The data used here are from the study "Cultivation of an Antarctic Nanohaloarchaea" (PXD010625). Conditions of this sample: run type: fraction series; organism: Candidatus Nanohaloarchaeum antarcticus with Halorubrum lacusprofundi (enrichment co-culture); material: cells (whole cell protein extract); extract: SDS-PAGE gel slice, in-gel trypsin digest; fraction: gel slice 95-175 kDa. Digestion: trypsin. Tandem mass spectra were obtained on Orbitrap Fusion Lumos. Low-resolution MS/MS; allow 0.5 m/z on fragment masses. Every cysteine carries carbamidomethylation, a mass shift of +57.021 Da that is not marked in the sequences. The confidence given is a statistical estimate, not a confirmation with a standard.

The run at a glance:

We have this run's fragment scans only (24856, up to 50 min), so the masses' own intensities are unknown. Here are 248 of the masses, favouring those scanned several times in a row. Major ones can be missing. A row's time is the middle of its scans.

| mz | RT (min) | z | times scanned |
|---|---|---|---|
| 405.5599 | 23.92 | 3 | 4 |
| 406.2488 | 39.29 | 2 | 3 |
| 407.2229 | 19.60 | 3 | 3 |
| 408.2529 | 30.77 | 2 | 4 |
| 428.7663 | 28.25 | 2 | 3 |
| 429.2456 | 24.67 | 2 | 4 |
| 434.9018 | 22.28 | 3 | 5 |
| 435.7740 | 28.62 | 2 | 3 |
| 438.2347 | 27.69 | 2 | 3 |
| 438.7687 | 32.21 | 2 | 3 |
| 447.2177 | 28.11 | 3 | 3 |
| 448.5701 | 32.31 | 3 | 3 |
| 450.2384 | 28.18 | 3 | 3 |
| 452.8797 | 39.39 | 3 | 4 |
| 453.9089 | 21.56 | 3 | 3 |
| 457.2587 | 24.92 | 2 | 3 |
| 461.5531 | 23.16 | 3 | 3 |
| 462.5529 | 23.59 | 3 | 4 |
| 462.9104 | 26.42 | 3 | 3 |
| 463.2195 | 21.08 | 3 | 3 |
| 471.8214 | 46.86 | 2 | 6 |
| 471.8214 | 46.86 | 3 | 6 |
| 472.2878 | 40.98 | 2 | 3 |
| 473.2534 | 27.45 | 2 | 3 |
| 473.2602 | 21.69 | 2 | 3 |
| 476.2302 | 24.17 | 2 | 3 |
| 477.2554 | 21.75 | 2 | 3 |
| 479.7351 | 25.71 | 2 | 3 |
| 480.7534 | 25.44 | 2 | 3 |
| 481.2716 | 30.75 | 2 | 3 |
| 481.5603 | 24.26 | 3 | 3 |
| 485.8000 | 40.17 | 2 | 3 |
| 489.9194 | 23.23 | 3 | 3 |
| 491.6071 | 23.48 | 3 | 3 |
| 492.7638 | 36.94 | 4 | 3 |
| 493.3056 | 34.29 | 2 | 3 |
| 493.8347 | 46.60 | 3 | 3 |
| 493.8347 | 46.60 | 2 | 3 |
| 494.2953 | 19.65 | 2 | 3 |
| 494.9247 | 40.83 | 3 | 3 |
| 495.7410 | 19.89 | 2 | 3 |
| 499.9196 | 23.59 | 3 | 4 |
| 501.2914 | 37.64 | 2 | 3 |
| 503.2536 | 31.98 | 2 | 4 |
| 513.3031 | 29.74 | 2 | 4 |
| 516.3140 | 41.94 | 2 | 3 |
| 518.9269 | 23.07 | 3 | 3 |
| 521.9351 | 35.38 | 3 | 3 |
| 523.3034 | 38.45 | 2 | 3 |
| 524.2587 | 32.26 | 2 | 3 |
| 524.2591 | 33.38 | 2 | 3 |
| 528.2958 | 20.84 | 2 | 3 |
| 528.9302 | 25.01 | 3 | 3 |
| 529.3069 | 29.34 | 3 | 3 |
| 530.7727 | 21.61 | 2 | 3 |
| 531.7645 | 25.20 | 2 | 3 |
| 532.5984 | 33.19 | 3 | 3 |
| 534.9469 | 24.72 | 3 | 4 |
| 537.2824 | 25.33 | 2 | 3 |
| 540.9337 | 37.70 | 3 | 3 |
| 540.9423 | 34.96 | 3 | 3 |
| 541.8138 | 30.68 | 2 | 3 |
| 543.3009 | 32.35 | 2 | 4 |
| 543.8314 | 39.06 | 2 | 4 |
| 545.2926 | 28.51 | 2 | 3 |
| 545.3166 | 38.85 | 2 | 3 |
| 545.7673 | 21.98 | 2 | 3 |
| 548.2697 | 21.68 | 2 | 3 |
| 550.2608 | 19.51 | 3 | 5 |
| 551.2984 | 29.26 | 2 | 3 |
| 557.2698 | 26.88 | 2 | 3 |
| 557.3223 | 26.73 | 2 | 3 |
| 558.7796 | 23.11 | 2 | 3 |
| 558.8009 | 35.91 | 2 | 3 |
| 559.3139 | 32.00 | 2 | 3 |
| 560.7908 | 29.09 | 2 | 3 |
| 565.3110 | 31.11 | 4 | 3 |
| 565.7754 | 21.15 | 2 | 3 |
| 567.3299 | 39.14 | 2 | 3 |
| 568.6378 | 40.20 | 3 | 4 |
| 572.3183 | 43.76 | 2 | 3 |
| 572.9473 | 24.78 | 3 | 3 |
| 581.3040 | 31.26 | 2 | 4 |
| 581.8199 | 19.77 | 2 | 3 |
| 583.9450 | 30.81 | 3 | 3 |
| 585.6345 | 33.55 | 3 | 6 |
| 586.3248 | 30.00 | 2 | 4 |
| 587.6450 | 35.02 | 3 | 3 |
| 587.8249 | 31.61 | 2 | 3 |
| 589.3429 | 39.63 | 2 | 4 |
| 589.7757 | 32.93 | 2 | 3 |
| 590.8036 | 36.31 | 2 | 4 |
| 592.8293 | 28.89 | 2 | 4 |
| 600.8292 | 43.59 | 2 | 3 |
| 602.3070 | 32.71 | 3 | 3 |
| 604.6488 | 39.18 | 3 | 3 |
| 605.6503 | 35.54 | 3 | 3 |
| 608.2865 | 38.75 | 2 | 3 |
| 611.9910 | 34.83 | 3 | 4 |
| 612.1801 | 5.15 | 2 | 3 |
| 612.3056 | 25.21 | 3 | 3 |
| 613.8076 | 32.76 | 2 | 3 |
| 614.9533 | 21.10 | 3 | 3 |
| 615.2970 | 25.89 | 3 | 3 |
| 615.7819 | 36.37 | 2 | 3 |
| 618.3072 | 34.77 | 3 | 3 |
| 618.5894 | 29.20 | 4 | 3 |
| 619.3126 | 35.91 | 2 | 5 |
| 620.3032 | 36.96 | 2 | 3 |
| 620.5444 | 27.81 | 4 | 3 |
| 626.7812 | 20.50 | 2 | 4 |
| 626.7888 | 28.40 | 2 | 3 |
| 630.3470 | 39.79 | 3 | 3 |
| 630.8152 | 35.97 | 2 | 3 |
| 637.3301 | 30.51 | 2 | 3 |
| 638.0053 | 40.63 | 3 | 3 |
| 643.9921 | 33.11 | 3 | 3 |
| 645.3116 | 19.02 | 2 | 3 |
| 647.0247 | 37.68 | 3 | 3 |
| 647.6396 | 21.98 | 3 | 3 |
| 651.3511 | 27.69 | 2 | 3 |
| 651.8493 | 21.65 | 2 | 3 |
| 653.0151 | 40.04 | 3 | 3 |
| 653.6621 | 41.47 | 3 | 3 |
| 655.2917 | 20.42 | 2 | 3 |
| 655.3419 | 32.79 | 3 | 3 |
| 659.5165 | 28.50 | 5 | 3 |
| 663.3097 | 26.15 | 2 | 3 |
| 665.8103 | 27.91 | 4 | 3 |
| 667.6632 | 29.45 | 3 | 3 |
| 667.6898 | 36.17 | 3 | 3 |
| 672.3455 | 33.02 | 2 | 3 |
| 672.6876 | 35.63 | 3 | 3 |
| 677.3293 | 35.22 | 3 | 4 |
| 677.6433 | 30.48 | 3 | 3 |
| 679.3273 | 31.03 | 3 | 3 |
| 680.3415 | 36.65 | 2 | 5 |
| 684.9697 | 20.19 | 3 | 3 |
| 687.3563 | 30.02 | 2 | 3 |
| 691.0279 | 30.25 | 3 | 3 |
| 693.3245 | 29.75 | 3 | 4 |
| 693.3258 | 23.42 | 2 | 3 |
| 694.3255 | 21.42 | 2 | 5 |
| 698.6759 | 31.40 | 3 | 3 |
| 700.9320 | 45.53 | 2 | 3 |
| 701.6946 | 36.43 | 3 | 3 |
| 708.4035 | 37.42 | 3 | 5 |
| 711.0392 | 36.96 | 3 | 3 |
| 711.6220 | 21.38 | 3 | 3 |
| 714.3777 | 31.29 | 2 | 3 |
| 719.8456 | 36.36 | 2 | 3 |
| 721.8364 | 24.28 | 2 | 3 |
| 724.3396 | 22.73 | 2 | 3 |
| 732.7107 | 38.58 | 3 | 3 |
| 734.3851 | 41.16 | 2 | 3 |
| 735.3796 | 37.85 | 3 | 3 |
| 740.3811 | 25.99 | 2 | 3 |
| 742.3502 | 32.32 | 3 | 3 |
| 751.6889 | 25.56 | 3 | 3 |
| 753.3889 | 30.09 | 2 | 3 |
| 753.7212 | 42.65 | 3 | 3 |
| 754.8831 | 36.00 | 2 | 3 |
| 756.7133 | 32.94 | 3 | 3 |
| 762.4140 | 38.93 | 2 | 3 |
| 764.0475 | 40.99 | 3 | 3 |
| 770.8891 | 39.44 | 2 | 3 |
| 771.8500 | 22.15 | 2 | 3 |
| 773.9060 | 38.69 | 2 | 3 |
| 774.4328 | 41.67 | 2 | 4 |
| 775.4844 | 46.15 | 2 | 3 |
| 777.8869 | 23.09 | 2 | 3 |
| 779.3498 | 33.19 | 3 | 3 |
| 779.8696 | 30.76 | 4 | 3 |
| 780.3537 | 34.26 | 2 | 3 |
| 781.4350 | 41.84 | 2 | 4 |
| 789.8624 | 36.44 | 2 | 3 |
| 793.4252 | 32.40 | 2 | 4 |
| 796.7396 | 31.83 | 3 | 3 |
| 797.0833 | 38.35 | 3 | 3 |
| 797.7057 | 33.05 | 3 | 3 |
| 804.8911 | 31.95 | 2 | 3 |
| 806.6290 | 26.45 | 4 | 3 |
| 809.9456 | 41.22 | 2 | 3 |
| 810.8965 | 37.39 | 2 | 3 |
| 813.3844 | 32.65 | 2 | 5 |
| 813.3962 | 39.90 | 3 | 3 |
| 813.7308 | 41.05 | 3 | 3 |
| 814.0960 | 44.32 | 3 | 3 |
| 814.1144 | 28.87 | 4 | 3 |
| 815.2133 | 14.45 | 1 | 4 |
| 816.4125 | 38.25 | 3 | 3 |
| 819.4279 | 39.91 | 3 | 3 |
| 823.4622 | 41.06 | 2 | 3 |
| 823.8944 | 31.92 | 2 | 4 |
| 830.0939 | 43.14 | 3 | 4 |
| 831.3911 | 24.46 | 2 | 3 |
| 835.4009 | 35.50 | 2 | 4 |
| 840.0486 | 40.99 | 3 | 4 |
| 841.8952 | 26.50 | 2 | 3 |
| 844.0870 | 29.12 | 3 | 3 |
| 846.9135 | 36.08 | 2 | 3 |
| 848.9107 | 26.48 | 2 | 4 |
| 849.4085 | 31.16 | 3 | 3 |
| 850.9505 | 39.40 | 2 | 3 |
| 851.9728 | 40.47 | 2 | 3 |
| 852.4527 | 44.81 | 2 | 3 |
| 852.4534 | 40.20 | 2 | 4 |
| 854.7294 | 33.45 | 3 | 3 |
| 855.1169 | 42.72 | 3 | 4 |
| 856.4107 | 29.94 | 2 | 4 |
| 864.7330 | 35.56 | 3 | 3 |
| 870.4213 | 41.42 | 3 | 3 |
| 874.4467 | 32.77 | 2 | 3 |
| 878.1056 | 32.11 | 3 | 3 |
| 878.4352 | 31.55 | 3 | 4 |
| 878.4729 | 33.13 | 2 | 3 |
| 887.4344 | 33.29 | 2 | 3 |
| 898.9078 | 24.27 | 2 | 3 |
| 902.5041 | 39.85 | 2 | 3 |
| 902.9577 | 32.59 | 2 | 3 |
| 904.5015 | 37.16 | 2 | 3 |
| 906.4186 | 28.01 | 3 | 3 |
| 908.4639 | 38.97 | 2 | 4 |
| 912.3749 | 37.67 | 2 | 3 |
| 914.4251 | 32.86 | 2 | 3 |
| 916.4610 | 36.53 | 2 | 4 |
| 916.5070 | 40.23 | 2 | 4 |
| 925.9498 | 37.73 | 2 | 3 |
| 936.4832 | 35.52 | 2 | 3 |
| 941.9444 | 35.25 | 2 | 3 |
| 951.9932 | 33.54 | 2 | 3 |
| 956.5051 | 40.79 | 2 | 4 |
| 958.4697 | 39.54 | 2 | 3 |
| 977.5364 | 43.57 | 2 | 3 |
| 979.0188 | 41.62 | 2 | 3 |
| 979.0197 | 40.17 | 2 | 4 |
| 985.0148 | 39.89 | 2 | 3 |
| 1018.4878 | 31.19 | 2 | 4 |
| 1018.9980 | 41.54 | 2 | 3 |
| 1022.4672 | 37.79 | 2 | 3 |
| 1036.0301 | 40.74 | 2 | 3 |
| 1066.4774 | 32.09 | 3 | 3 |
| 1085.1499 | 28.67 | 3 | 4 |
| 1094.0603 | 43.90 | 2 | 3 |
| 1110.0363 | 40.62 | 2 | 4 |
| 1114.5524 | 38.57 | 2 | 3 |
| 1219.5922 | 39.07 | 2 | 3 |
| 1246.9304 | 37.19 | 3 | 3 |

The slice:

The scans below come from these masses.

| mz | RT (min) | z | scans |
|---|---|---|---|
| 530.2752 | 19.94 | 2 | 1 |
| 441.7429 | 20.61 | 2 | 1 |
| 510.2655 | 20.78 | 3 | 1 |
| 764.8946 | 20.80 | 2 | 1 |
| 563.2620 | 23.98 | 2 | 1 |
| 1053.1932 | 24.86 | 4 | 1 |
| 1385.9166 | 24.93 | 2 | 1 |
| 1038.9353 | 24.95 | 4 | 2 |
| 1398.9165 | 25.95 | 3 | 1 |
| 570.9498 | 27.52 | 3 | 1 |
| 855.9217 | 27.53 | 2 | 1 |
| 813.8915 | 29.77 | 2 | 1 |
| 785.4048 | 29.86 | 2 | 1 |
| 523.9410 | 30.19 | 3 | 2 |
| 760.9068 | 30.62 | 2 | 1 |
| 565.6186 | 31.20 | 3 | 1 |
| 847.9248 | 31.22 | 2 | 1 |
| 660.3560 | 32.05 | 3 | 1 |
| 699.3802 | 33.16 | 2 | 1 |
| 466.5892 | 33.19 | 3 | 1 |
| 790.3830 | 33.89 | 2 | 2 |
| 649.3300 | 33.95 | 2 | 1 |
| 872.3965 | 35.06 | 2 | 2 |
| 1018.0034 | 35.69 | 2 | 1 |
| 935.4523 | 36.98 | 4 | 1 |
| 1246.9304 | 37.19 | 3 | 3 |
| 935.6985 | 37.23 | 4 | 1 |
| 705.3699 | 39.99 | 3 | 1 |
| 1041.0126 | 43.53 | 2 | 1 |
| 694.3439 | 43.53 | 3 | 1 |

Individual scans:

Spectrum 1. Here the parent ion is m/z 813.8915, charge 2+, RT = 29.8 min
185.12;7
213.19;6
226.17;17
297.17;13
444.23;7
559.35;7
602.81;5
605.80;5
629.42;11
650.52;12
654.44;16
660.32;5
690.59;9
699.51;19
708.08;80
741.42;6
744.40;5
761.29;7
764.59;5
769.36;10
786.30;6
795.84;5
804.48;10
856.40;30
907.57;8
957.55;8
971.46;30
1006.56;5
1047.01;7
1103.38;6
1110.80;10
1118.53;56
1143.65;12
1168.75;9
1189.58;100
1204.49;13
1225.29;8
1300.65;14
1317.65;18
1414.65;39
Likeliest peptide: VIPQAFDSDTYQSR
How sure: firm, 99%
Marked peaks:
185.12 a2
213.19 b2
650.52 y11-H2O^2
654.44 y5
708.08 y12^2
764.59 y13^2
769.36 y6
856.40 y7
971.46 y8
1118.53 y9
1189.58 y10
1300.65 y11-NH3
1317.65 y11
1414.65 y12

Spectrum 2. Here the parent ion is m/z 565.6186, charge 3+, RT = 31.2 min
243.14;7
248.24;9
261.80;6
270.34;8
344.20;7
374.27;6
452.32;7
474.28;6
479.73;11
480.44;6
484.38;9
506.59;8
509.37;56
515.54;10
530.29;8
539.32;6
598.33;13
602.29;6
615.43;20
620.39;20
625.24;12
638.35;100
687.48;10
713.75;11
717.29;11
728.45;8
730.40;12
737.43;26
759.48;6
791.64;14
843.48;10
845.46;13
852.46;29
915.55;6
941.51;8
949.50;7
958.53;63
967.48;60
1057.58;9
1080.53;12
Likeliest peptide: IKNQMLDDVEGGFTK
How sure: firm, 99%
Marked peaks:
248.24 y2
452.32 y4
479.73 b8^2
484.38 b4 or y9^2
509.37 y5
598.33 b5-NH3
615.43 b5
620.39 y6-H2O
638.35 y6
728.45 b6
737.43 y7
791.64 y14^2
843.48 b7
852.46 y8
941.51 b8-NH3
949.50 y9-H2O
958.53 b8
967.48 y9
1057.58 b9
1080.53 y10

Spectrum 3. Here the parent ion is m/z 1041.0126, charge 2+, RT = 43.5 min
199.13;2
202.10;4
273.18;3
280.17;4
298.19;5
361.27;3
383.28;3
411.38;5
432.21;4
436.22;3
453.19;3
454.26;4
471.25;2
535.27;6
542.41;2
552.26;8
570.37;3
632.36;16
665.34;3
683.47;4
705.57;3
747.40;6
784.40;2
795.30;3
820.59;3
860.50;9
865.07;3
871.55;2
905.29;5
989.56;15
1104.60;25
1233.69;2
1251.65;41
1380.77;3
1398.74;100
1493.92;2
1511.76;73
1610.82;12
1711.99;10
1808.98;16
Likeliest peptide: SNAPTVIFFDEIDSIAGQ[Deamidated]R
How sure: good, 95%
Marked peaks:
202.10 b2
273.18 b3
361.27 y3
432.21 y4
453.19 b5-H2O
454.26 b5-NH3
471.25 b5
542.41 a6
552.26 b6-H2O
570.37 b6
632.36 y6
665.34 b7-H2O
683.47 b7
747.40 y7
860.50 y8
905.29 y16^2
989.56 y9
1104.60 y10
1233.69 y11-H2O
1251.65 y11
1380.77 y12-H2O
1398.74 y12
1493.92 y13-H2O
1511.76 y13
1610.82 y14
1711.99 y15
1808.98 y16

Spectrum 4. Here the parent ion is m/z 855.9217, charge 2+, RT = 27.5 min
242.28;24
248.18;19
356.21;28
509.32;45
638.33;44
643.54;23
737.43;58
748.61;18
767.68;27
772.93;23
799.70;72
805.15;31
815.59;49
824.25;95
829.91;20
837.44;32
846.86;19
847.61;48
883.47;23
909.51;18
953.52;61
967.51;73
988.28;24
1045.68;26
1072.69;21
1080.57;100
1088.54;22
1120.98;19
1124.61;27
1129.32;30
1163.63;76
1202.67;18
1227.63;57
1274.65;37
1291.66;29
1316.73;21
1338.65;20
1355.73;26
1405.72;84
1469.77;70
Compared with scan 2, the neutral mass is about 15.99 Da heavier. Shared peaks include scan 2's y2, y5, y6, y7, y9 and y10. Shifted by that mass, divided by the ion's charge: scan 2's y14^2 to 799.70.
Likeliest peptide: IKNQM[Oxidation]LDDVEGGFTK
How sure: firm, 99%
Marked peaks:
242.28 b2
248.18 y2
356.21 b3
509.32 y5
638.33 y6
737.43 y7
799.70 y14^2
846.86 p-H2O^2
967.51 y9
1045.68 a9
1080.57 y10
1202.67 b10
1227.63 y11
1316.73 b12
1338.65 y12-NH3
1355.73 y12
1469.77 y13

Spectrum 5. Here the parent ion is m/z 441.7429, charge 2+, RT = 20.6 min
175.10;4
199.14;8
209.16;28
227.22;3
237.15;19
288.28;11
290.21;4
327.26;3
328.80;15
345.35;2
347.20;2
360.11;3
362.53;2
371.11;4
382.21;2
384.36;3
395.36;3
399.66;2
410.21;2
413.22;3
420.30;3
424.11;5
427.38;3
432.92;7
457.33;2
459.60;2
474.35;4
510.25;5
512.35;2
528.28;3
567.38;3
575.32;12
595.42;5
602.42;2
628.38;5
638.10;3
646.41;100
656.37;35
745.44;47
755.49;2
Likeliest peptide: HVATGELR
How sure: firm, 99%
Marked peaks:
175.10 y1
209.16 a2
237.15 b2
288.28 y2
290.21 b3-H2O
457.33 y4-NH3
474.35 y4
575.32 y5
595.42 b6
628.38 y6-H2O
646.41 y6
745.44 y7

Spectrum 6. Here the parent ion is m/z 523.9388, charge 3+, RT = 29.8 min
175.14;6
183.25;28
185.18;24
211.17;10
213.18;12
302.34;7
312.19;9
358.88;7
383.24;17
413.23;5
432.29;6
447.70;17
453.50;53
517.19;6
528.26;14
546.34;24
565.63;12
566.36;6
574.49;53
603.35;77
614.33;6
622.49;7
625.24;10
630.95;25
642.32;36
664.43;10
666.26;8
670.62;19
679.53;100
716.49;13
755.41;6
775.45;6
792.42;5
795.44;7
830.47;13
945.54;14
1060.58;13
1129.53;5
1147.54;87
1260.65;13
Likeliest peptide: VLPISDDNLGYAHR
How sure: firm, 99%
Marked peaks:
175.14 y1
185.18 a2
213.18 b2
302.34 y5^2
312.19 y2
358.88 y6^2
383.24 y3
453.50 y12^3
528.26 y4-H2O
546.34 y4
574.49 y10^2
603.35 y5
630.95 y11^2
679.53 y12^2
716.49 y6
830.47 y7
945.54 y8
1060.58 y9
1129.53 y10-H2O
1147.54 y10
1260.65 y11

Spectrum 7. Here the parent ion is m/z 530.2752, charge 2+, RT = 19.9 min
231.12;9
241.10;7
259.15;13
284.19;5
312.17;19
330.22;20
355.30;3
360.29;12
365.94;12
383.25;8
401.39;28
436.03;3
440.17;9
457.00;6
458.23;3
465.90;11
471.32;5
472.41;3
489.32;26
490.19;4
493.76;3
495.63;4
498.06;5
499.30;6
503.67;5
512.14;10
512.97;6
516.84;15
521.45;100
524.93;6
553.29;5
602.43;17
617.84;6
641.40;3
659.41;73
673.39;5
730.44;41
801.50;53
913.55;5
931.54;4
Likeliest peptide: EEAAGIEGRK
How sure: firm, 99%
Marked peaks:
231.12 a2
241.10 b2-H2O
259.15 b2
312.17 b3-H2O
330.22 b3
360.29 y3
365.94 y7^2
383.25 b4-H2O
401.39 y8^2 or b4
440.17 b5-H2O
458.23 b5
465.90 y9^2
471.32 y4-H2O
489.32 y4
490.19 y4 M+1
521.45 p-H2O^2
553.29 b6-H2O
602.43 y5
641.40 y6-H2O
659.41 y6
730.44 y7
801.50 y8

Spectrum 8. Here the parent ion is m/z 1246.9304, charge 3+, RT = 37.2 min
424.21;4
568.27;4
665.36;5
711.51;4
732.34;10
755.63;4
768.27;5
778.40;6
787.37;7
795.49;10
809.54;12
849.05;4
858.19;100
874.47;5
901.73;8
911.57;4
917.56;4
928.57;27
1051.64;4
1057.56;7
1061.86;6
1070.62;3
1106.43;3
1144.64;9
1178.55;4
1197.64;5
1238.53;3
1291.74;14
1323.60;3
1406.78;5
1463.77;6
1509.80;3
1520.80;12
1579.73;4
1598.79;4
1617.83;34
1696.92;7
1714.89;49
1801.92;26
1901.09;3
Likeliest peptide: AGYFENINGTEGSVSAIGAVSPPGGDFSEPVTQNTLR
How sure: good, 90%
Marked peaks:
568.27 b5
665.36 b6-NH3
732.34 y6 or y13^2
778.40 b7-NH3
795.49 b7
809.54 y15^2
858.19 y16^2
901.73 y17^2
928.57 y8
1057.56 y9
1144.64 y10
1178.55 b11-H2O
1291.74 y11
1323.60 b13-NH3
1406.78 y12
1463.77 y13
1509.80 b15-NH3
1520.80 y14
1579.73 b16-H2O
1617.83 y15
1696.92 y16-H2O
1714.89 y16
1801.92 y17
1901.09 y18

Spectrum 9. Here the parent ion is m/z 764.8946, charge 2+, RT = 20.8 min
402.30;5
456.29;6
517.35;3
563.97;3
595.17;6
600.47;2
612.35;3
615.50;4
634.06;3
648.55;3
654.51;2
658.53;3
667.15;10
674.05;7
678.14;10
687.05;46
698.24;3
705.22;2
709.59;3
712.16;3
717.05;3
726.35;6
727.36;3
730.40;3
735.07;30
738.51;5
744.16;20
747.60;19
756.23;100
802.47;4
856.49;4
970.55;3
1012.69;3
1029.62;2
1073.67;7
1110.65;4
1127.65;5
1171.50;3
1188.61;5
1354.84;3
Likeliest peptide: AIRDAAEERDVQR
How sure: firm, 99%
Marked peaks:
402.30 y3
456.29 b4
517.35 y4
678.14 b12^2
756.23 p-H2O^2
802.47 y6
856.49 b8
1012.69 b9
1073.67 y9
1110.65 b10-NH3
1127.65 b10
1188.61 y10
1354.84 b12

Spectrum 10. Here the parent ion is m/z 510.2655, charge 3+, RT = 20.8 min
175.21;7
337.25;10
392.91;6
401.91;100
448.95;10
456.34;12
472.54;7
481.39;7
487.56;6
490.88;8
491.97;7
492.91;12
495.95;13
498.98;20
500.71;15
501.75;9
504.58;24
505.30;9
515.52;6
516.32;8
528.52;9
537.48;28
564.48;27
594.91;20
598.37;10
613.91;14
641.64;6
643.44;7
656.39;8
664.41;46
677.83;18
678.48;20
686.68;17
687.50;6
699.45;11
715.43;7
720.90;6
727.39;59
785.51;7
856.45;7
Same neutral mass as scan 9, at another charge and at about the same time. Shared peaks include scan 9's b4, b8 and b12^2.
Likeliest peptide: AIRDAAEERDVQR
How sure: firm, 99%
Marked peaks:
175.21 y1
337.25 y5^2
392.91 y6-H2O^2
401.91 y6^2
448.95 y11^3
456.34 b4
492.91 y8-H2O^2
504.58 p-H2O^3
528.52 y9-H2O^2
537.48 y9^2
564.48 b10^2
594.91 y10^2
598.37 b6
613.91 b11^2
656.39 y5-NH3
677.83 b12^2
727.39 b7
785.51 y6-NH3
856.45 b8

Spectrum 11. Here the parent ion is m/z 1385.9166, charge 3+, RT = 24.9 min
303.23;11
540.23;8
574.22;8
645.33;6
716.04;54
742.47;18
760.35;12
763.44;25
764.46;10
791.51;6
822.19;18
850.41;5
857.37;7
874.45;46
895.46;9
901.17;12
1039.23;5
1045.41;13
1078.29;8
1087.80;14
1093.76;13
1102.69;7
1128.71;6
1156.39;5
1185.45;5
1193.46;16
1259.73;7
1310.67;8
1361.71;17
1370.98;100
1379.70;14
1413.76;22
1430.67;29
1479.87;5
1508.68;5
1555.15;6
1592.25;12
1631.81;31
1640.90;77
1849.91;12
Likeliest peptide: SNEKDANDPPTEDPEEPDESGVGTPDPTGN[Deamidated]GEDARDDGAR selected as M+2
How sure: fair, 80%
Competing matches: SNEKDANDPPTEDPEEPDESGVGTPDPTGNGEDARDDGAR selected as M+3 [speculative, 10%]
Either deamidation, or the instrument picked a heavier isotope.
Marked peaks for the leading candidate:
303.23 y3
574.22 b5
645.33 b6
742.47 y7-H2O or b7-NH3
760.35 y7
874.45 b8
1087.80 y22^2
1193.46 y24^2
1370.98 y27^2
1379.70 p-H2O^3
1413.76 b13 or y14-H2O
1592.25 y31^2
1640.90 y32^2

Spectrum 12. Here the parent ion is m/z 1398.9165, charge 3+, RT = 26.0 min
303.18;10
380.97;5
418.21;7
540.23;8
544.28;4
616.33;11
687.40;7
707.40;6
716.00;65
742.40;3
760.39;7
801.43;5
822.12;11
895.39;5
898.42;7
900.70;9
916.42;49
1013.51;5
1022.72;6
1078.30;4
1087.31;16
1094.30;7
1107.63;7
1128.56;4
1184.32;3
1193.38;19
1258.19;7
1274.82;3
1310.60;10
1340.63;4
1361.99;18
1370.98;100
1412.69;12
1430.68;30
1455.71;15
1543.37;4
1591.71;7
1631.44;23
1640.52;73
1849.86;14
Likeliest peptide: [Acetyl]-SNEKDANDPPTEDPEEPDESGVGTPDPTGNGEDARDDGAR
How sure: good, 90%
Marked peaks:
303.18 y3
380.97 y7^2
418.21 y4
616.33 b5
687.40 b6
716.00 y14^2
742.40 y7-H2O
760.39 y7
801.43 b7
822.12 y16^2
898.42 b8-H2O
900.70 y18^2
916.42 b8
1013.51 b9
1022.72 y21^2
1087.31 y22^2
1193.38 y24^2
1340.63 b12
1361.99 y27-H2O^2 or y27-NH3^2
1370.98 y27^2
1412.69 y14-H2O
1430.68 y14
1455.71 b13
1543.37 y30^2
1591.71 y31^2
1631.44 y32-H2O^2
1640.52 y32^2

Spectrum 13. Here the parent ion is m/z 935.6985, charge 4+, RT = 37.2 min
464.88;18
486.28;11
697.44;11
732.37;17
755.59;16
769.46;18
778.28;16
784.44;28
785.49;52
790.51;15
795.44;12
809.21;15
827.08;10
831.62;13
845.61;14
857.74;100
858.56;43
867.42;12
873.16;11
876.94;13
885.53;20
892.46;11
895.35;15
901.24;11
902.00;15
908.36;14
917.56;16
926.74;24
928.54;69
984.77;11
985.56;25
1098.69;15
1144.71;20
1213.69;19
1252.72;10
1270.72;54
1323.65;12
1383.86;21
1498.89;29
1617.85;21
Relative to scan 8, the neutral mass is about 1.00 Da heavier. Recurring here: scan 8's b7, y8, y10, y15 and y16^2.
Likeliest peptide: AGYFENIN[Deamidated]GTEGSVSAIGAVSPPGGDFSEPVTQNTLR
How sure: tentative, 55%
Competing matches: none of these [tentative, 45%]
Marked peaks:
464.88 y8^2
486.28 y4-NH3
732.37 y6
778.28 b7-NH3
795.44 b7
831.62 y7
857.74 y16^2
892.46 b8-H2O
928.54 y8
1144.71 y10
1323.65 b13-H2O
1617.85 y15

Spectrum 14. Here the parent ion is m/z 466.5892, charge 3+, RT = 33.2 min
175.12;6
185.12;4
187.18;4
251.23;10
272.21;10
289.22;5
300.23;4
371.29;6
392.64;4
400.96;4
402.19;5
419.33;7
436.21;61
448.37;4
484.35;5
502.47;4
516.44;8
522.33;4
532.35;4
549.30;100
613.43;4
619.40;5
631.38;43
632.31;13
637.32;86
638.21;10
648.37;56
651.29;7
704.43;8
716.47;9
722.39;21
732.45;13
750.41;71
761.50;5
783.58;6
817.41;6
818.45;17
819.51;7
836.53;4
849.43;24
Likeliest peptide: HLVDGDIVIFNR
How sure: firm, 99%
Marked peaks:
175.12 y1
251.23 b2
272.21 y2-NH3
289.22 y2
436.21 y3
522.33 b5
532.35 y4-NH3
549.30 y4
637.32 b6
638.21 b6 M+1
648.37 y5
722.39 a7
732.45 b7-H2O
750.41 b7
761.50 y6
849.43 b8

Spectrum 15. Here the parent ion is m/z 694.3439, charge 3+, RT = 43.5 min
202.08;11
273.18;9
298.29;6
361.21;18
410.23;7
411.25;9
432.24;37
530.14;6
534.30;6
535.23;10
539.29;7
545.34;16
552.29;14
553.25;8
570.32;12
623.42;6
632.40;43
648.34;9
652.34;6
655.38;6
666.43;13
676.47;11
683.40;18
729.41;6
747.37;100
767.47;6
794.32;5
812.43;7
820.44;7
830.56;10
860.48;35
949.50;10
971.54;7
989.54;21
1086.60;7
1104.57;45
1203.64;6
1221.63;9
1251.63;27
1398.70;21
Same neutral mass as scan 3, at another charge and at about the same time. Recurring here: that scan's y4, y6, y7, y8, y9, y10, y11 and y12.
Likeliest peptide: SNAPTVIFFDEIDSIAGQ[Deamidated]R
How sure: good, 95%
Marked peaks:
202.08 b2
273.18 b3
361.21 y3
432.24 y4
545.34 y5
552.29 b6-H2O
570.32 b6
632.40 y6
655.38 a7
666.43 b7-NH3
683.40 b7
729.41 y7-H2O
747.37 y7
812.43 b8-H2O
830.56 b8
860.48 y8
971.54 y9-H2O
989.54 y9
1086.60 y10-H2O
1104.57 y10
1203.64 b11-H2O
1221.63 b11
1251.63 y11
1398.70 y12

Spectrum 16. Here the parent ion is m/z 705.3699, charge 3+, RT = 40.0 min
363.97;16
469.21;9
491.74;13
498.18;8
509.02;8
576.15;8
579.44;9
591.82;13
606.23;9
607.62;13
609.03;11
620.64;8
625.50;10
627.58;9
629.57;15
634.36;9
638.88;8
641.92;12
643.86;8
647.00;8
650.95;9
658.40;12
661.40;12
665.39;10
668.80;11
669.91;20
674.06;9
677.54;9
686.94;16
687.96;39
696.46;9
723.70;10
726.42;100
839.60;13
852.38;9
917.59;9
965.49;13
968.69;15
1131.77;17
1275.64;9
Likeliest peptide: unidentified

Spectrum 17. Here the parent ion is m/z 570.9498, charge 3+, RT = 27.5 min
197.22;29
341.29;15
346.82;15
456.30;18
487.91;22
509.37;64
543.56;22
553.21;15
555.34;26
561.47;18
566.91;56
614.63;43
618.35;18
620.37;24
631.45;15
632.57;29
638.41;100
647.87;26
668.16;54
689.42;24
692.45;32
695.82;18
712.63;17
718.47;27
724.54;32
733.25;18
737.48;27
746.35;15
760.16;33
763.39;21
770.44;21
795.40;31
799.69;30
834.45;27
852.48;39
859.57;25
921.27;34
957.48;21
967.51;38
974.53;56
Same neutral mass as scan 4, at another charge and at about the same time. Recurring here: that scan's y5, y6, y7, y9 and y14^2.
Likeliest peptide: IKNQM[Oxidation]LDDVEGGFTK
How sure: firm, 99%
Marked peaks:
487.91 b8^2
509.37 y5
614.63 y11^2
620.37 y6-H2O
631.45 b5
638.41 y6
737.48 y7
799.69 y14^2
834.45 y8-H2O
852.48 y8
859.57 b7
957.48 b8-NH3
967.51 y9
974.53 b8

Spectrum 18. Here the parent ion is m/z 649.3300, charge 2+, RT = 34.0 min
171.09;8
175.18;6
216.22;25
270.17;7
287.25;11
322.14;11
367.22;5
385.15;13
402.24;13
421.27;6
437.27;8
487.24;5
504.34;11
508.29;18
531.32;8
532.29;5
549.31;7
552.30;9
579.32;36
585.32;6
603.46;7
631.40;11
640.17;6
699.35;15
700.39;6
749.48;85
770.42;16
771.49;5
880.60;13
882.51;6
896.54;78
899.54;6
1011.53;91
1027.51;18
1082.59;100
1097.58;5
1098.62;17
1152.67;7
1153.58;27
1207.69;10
Likeliest peptide: TNADFVAASFVR
How sure: firm, 99%
Marked peaks:
175.18 y1
216.22 b2
270.17 b3-NH3
287.25 b3
385.15 b4-NH3
402.24 b4
421.27 y3
508.29 y4
531.32 b5-H2O
549.31 b5
579.32 y5
631.40 b6-NH3
749.48 y7
896.54 y8
1011.53 y9
1082.59 y10

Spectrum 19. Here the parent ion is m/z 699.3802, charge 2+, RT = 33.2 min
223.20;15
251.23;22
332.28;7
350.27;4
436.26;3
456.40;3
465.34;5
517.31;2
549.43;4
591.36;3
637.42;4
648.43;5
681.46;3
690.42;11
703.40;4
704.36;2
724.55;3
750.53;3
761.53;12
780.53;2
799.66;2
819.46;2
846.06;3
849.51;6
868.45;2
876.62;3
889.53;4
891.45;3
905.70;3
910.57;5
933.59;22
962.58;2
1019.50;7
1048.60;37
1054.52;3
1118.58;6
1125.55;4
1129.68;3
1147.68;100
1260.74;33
The same neutral mass as scan 14, at another charge and at about the same time. Shared peaks include scan 14's b2, b6, b7, b8, y3, y4, y5 and y6.
Likeliest peptide: HLVDGDIVIFNR
How sure: firm, 99%
Marked peaks:
223.20 a2
251.23 b2
332.28 b3-H2O
350.27 b3
436.26 y3
465.34 b4
549.43 y4
637.42 b6
648.43 y5
690.42 p-H2O^2
750.53 b7
761.53 y6
849.51 b8
876.62 y7
933.59 y8
962.58 b9
1048.60 y9
1129.68 y10-H2O
1147.68 y10
1260.74 y11

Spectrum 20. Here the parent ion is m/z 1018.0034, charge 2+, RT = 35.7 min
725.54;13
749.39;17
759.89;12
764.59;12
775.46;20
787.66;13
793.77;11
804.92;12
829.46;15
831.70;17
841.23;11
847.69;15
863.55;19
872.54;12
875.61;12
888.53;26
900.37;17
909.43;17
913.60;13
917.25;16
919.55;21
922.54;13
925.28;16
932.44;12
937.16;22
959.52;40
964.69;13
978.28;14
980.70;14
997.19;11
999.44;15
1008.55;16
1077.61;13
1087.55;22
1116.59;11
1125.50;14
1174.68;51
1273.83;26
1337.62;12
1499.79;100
Likeliest peptide: FTADTPEVSQAIETELQR
How sure: good, 90%
Marked peaks:
775.46 y6
888.53 y7
959.52 y8
1087.55 y9
1174.68 y10
1273.83 y11
1499.79 y13

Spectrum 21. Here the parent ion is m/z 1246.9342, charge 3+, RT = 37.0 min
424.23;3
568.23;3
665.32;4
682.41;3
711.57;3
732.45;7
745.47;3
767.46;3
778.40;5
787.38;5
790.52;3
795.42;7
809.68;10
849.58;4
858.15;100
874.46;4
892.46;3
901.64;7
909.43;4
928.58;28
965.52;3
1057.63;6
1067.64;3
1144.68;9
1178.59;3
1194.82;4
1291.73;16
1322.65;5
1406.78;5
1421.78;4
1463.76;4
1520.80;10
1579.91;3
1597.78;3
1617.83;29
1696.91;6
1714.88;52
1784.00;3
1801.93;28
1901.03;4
Same precursor as scan 8 and at about the same time. The peaks in common include that scan's y14, y15, y15^2, y16, y16^2, y17, y17^2 and y18.
Likeliest peptide: AGYFENINGTEGSVSAIGAVSPPGGDFSEPVTQNTLR
How sure: firm, 99%
Marked peaks:
568.23 b5
665.32 b6-NH3
682.41 b6
732.45 y6
767.46 a7
778.40 b7-NH3
795.42 b7
809.68 y15^2
858.15 y16^2
892.46 b8-NH3
901.64 y17^2
909.43 b8
928.58 y8
1057.63 y9
1067.64 b10
1144.68 y10
1178.59 b11-H2O
1291.73 y11
1322.65 b13-H2O
1406.78 y12
1421.78 b14-H2O
1463.76 y13
1520.80 y14
1597.78 b16
1617.83 y15
1696.91 y16-H2O
1714.88 y16
1784.00 y17-H2O
1801.93 y17
1901.03 y18

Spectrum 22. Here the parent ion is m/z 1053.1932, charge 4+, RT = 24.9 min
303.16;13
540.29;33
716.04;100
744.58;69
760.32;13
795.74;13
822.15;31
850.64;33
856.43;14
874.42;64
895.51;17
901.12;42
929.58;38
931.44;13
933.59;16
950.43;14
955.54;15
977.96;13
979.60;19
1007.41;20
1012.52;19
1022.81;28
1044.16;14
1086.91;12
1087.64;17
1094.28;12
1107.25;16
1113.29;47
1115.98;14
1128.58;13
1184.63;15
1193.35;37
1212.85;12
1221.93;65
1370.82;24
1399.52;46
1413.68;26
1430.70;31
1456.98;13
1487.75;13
Likeliest peptide: no reliable match

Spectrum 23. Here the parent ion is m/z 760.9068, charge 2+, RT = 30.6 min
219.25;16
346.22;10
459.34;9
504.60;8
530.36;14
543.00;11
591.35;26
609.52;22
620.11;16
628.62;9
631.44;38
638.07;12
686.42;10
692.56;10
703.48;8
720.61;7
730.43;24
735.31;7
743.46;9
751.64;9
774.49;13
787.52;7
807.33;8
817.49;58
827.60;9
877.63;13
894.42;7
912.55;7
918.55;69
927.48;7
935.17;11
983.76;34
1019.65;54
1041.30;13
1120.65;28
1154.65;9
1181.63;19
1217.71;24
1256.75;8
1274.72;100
Likeliest peptide: FVGPTTTSVTALGNR
How sure: firm, 99%
Marked peaks:
219.25 a2
346.22 y3
459.34 y4
530.36 y5
609.52 y12^2
631.44 y6
638.07 y13^2
686.42 b7-H2O
730.43 y7
817.49 y8
918.55 y9
1019.65 y10
1120.65 y11
1217.71 y12
1256.75 y13-H2O
1274.72 y13

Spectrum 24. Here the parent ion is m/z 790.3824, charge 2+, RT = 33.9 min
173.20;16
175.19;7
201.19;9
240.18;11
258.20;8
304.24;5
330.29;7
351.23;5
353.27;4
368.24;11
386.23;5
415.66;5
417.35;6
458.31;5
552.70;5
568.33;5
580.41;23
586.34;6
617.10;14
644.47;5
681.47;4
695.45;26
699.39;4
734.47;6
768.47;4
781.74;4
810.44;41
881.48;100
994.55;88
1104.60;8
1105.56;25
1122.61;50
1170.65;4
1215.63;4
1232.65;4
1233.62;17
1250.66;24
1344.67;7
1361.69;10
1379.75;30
Likeliest peptide: SIEQQLADDYIER
How sure: firm, 99%
Marked peaks:
173.20 a2
175.19 y1
201.19 b2
304.24 y2
330.29 b3
417.35 y3
458.31 b4
568.33 b5-H2O
580.41 y4
586.34 b5
617.10 y10-H2O^2
681.47 b6-H2O
695.45 y5
699.39 b6
810.44 y6
881.48 y7
994.55 y8
1104.60 y9-H2O
1105.56 y9-NH3
1122.61 y9
1232.65 y10-H2O
1233.62 y10-NH3
1250.66 y10
1361.69 y11-H2O
1379.75 y11

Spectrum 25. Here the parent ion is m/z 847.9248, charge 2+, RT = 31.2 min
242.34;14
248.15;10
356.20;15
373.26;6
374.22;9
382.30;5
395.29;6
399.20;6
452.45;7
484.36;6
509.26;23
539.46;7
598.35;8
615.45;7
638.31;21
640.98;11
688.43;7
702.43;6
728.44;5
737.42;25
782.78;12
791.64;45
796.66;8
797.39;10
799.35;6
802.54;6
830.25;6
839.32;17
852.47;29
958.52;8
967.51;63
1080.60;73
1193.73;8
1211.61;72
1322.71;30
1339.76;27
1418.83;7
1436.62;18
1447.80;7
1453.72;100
The same neutral mass as scan 2, in a different charge state and at about the same time. Recurring here: that scan's y4, y5, y6, y7, y8, y9, y10 and y14^2.
Likeliest peptide: IKNQMLDDVEGGFTK
How sure: firm, 99%
Marked peaks:
242.34 b2
248.15 y2
356.20 b3
395.29 y3
452.45 y4
484.36 b4
509.26 y5
598.35 b5-NH3
615.45 b5
638.31 y6
728.44 b6
737.42 y7
791.64 y14^2
852.47 y8
958.52 b8
967.51 y9
1080.60 y10
1211.61 y11
1322.71 y12-NH3
1339.76 y12
1436.62 y13-NH3
1447.80 b13
1453.72 y13

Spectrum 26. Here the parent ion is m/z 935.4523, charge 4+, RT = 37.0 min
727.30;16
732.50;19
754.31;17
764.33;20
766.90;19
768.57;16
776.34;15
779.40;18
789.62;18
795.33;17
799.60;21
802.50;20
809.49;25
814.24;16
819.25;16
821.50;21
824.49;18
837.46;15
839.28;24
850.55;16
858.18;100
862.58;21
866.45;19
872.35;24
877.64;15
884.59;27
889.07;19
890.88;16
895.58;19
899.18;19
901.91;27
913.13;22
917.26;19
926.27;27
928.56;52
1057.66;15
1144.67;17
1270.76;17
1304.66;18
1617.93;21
Same neutral mass as scan 21, in a different charge state and at about the same time. Recurring here: that scan's b7, y6, y8, y9, y10, y15, y15^2 and y16^2.
Likeliest peptide: AGYFENINGTEGSVSAIGAVSPPGGDFSEPVTQNTLR
How sure: tentative, 60%
Competing matches: none of these [tentative, 40%]
Marked peaks:
732.50 y6
795.33 b7
809.49 y15^2
858.18 y16^2
884.59 b18^2
928.56 y8
1057.66 y9
1144.67 y10
1617.93 y15

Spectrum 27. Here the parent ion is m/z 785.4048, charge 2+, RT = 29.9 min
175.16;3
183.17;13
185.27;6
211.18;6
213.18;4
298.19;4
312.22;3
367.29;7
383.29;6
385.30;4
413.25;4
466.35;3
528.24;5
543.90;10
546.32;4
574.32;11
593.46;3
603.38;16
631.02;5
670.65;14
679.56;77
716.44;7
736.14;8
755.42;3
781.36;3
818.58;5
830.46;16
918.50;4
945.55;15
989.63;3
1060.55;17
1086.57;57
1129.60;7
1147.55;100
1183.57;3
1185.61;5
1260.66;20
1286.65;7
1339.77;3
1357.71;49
The same neutral mass as scan 6, at another charge and at about the same time. The peaks in common include that scan's y7, y8, y9, y10, y10^2, y11, y11^2 and y12^2.
Likeliest peptide: VLPISDDNLGYAHR
How sure: firm, 99%
Marked peaks:
175.16 y1
185.27 a2
213.18 b2
312.22 y2
383.29 y3
528.24 y4-H2O
546.32 y4
574.32 y10^2
603.38 y5
631.02 y11^2
670.65 y12-H2O^2
679.56 y12^2
716.44 y6
736.14 y13^2
830.46 y7
945.55 y8
1060.55 y9
1129.60 y10-H2O
1147.55 y10
1260.66 y11
1339.77 y12-H2O
1357.71 y12

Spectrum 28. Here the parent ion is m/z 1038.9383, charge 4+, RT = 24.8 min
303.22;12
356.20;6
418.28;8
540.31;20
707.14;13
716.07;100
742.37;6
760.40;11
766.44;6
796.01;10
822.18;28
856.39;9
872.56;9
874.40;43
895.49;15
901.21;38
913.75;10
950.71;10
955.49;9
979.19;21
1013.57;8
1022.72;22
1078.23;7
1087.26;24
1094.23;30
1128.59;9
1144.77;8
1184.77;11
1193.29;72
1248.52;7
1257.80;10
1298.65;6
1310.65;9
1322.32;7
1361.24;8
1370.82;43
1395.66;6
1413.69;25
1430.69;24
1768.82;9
Relative to scan 12, the neutral mass is about 42.00 Da lighter. Shared peaks include that scan's y7, y14, y14^2, y16^2, y21^2, y22^2, y24^2 and y27^2. Shifted by that mass: scan 12's b8 to 874.40, b12 to 1298.65.
Likeliest peptide: SNEKDANDPPTEDPEEPDESGVGTPDPTGNGEDARDDGAR
How sure: good, 90%
Marked peaks:
303.22 y3
418.28 y4
707.14 b13^2 or y14-H2O^2
716.07 y14^2
760.40 y7
796.01 y24^3
822.18 y16^2
856.39 b8-H2O
872.56 y17^2
874.40 b8
901.21 y18^2
950.71 y19^2
979.19 y20^2
1013.57 y21-H2O^2
1022.72 y21^2
1078.23 y22-H2O^2
1087.26 y22^2
1094.23 y32^3
1144.77 y23^2
1193.29 y24^2
1248.52 y25-H2O^2
1257.80 y25^2
1298.65 b12
1322.32 y26^2
1370.82 y27^2
1395.66 b13-H2O
1413.69 b13 or y14-NH3
1430.69 y14
1768.82 b16

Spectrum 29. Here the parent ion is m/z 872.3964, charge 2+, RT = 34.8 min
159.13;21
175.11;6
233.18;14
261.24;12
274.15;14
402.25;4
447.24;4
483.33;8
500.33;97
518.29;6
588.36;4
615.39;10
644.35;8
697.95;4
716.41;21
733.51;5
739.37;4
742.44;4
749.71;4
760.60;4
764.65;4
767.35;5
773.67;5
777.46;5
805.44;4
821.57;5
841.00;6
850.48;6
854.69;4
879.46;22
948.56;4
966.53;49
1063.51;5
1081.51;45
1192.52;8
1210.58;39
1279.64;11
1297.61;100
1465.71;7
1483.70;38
Likeliest peptide: LFWSEDSYTDPEVR
How sure: firm, 99%
Marked peaks:
159.13 immonium W
175.11 y1
233.18 a2
261.24 b2
274.15 y2
447.24 b3
483.33 y4-NH3
500.33 y4
615.39 y5
716.41 y6
733.51 y12-H2O^2
742.44 y12^2
879.46 y7
948.56 y8-H2O
966.53 y8
1063.51 y9-H2O
1081.51 y9
1192.52 y10-H2O
1210.58 y10
1279.64 y11-H2O
1297.61 y11
1465.71 y12-H2O
1483.70 y12

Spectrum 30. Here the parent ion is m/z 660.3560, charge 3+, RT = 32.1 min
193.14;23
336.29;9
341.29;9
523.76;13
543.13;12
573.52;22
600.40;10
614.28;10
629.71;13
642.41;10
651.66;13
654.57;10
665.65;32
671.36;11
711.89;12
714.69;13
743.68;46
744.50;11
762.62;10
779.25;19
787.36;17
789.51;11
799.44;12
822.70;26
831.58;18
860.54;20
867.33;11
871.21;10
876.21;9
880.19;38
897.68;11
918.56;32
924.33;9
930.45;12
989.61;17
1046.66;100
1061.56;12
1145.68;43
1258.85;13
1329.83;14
Likeliest peptide: GYDSAGVALVGASSGLTVAKR
How sure: firm, 99%
Marked peaks:
193.14 a2
336.29 b3
523.76 y11^2
573.52 y12^2
654.57 p-H2O^3
665.65 y14^2
743.68 y16^2
744.50 y7
779.25 y17^2
822.70 y18^2
831.58 y8
871.21 y19-H2O^2
880.19 y19^2
918.56 y9
989.61 y10
1046.66 y11
1061.56 b12
1145.68 y12
1258.85 y13
1329.83 y14

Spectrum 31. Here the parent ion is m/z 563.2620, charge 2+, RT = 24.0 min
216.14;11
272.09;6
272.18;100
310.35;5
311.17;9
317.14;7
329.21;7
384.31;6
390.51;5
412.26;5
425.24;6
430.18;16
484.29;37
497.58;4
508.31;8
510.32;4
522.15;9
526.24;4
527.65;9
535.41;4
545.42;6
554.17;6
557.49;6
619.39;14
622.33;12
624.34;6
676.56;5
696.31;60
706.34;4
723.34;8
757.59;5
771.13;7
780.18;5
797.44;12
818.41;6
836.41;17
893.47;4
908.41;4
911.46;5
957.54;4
Likeliest peptide: [Acetyl]-ATNTPDPDPR
How sure: firm, 99%
Marked peaks:
272.18 y2
311.17 b3-H2O
329.21 b3
412.26 b4-H2O
430.18 b4
484.29 y4
510.32 b5-NH3
624.34 b6-H2O
696.31 y6
797.44 y7
836.41 b8-H2O
893.47 y8-H2O
911.46 y8

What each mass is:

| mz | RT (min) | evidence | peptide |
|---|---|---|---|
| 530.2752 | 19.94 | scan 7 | EEAAGIEGRK |
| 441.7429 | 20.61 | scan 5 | HVATGELR |
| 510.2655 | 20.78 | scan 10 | AIRDAAEERDVQR |
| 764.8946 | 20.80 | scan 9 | AIRDAAEERDVQR |
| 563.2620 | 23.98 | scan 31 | [Acetyl]-ATNTPDPDPR |
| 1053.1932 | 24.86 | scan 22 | not assigned |
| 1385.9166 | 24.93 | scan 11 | SNEKDANDPPTEDPEEPDESGVGTPDPTGN[Deamidated]GEDARDDGAR selected as M+2 (uncertain) |
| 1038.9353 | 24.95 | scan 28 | SNEKDANDPPTEDPEEPDESGVGTPDPTGNGEDARDDGAR |
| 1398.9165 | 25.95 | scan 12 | [Acetyl]-SNEKDANDPPTEDPEEPDESGVGTPDPTGNGEDARDDGAR |
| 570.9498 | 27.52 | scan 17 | IKNQM[Oxidation]LDDVEGGFTK |
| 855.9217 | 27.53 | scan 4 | IKNQM[Oxidation]LDDVEGGFTK |
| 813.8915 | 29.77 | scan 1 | VIPQAFDSDTYQSR |
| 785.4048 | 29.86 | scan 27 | VLPISDDNLGYAHR |
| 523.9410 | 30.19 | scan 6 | VLPISDDNLGYAHR |
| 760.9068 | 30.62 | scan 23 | FVGPTTTSVTALGNR |
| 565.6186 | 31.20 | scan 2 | IKNQMLDDVEGGFTK |
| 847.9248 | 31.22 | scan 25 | IKNQMLDDVEGGFTK |
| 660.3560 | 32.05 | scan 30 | GYDSAGVALVGASSGLTVAKR |
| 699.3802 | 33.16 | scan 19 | HLVDGDIVIFNR |
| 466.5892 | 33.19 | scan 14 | HLVDGDIVIFNR |
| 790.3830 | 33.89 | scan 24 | SIEQQLADDYIER |
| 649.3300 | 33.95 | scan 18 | TNADFVAASFVR |
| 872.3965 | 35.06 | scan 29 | LFWSEDSYTDPEVR |
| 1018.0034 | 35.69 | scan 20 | FTADTPEVSQAIETELQR |
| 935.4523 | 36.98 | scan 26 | AGYFENINGTEGSVSAIGAVSPPGGDFSEPVTQNTLR (uncertain) |
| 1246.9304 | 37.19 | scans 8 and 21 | AGYFENINGTEGSVSAIGAVSPPGGDFSEPVTQNTLR |
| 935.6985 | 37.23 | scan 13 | AGYFENIN[Deamidated]GTEGSVSAIGAVSPPGGDFSEPVTQNTLR (uncertain) |
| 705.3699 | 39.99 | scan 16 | not assigned |
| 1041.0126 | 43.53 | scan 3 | SNAPTVIFFDEIDSIAGQ[Deamidated]R |
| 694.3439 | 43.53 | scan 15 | SNAPTVIFFDEIDSIAGQ[Deamidated]R |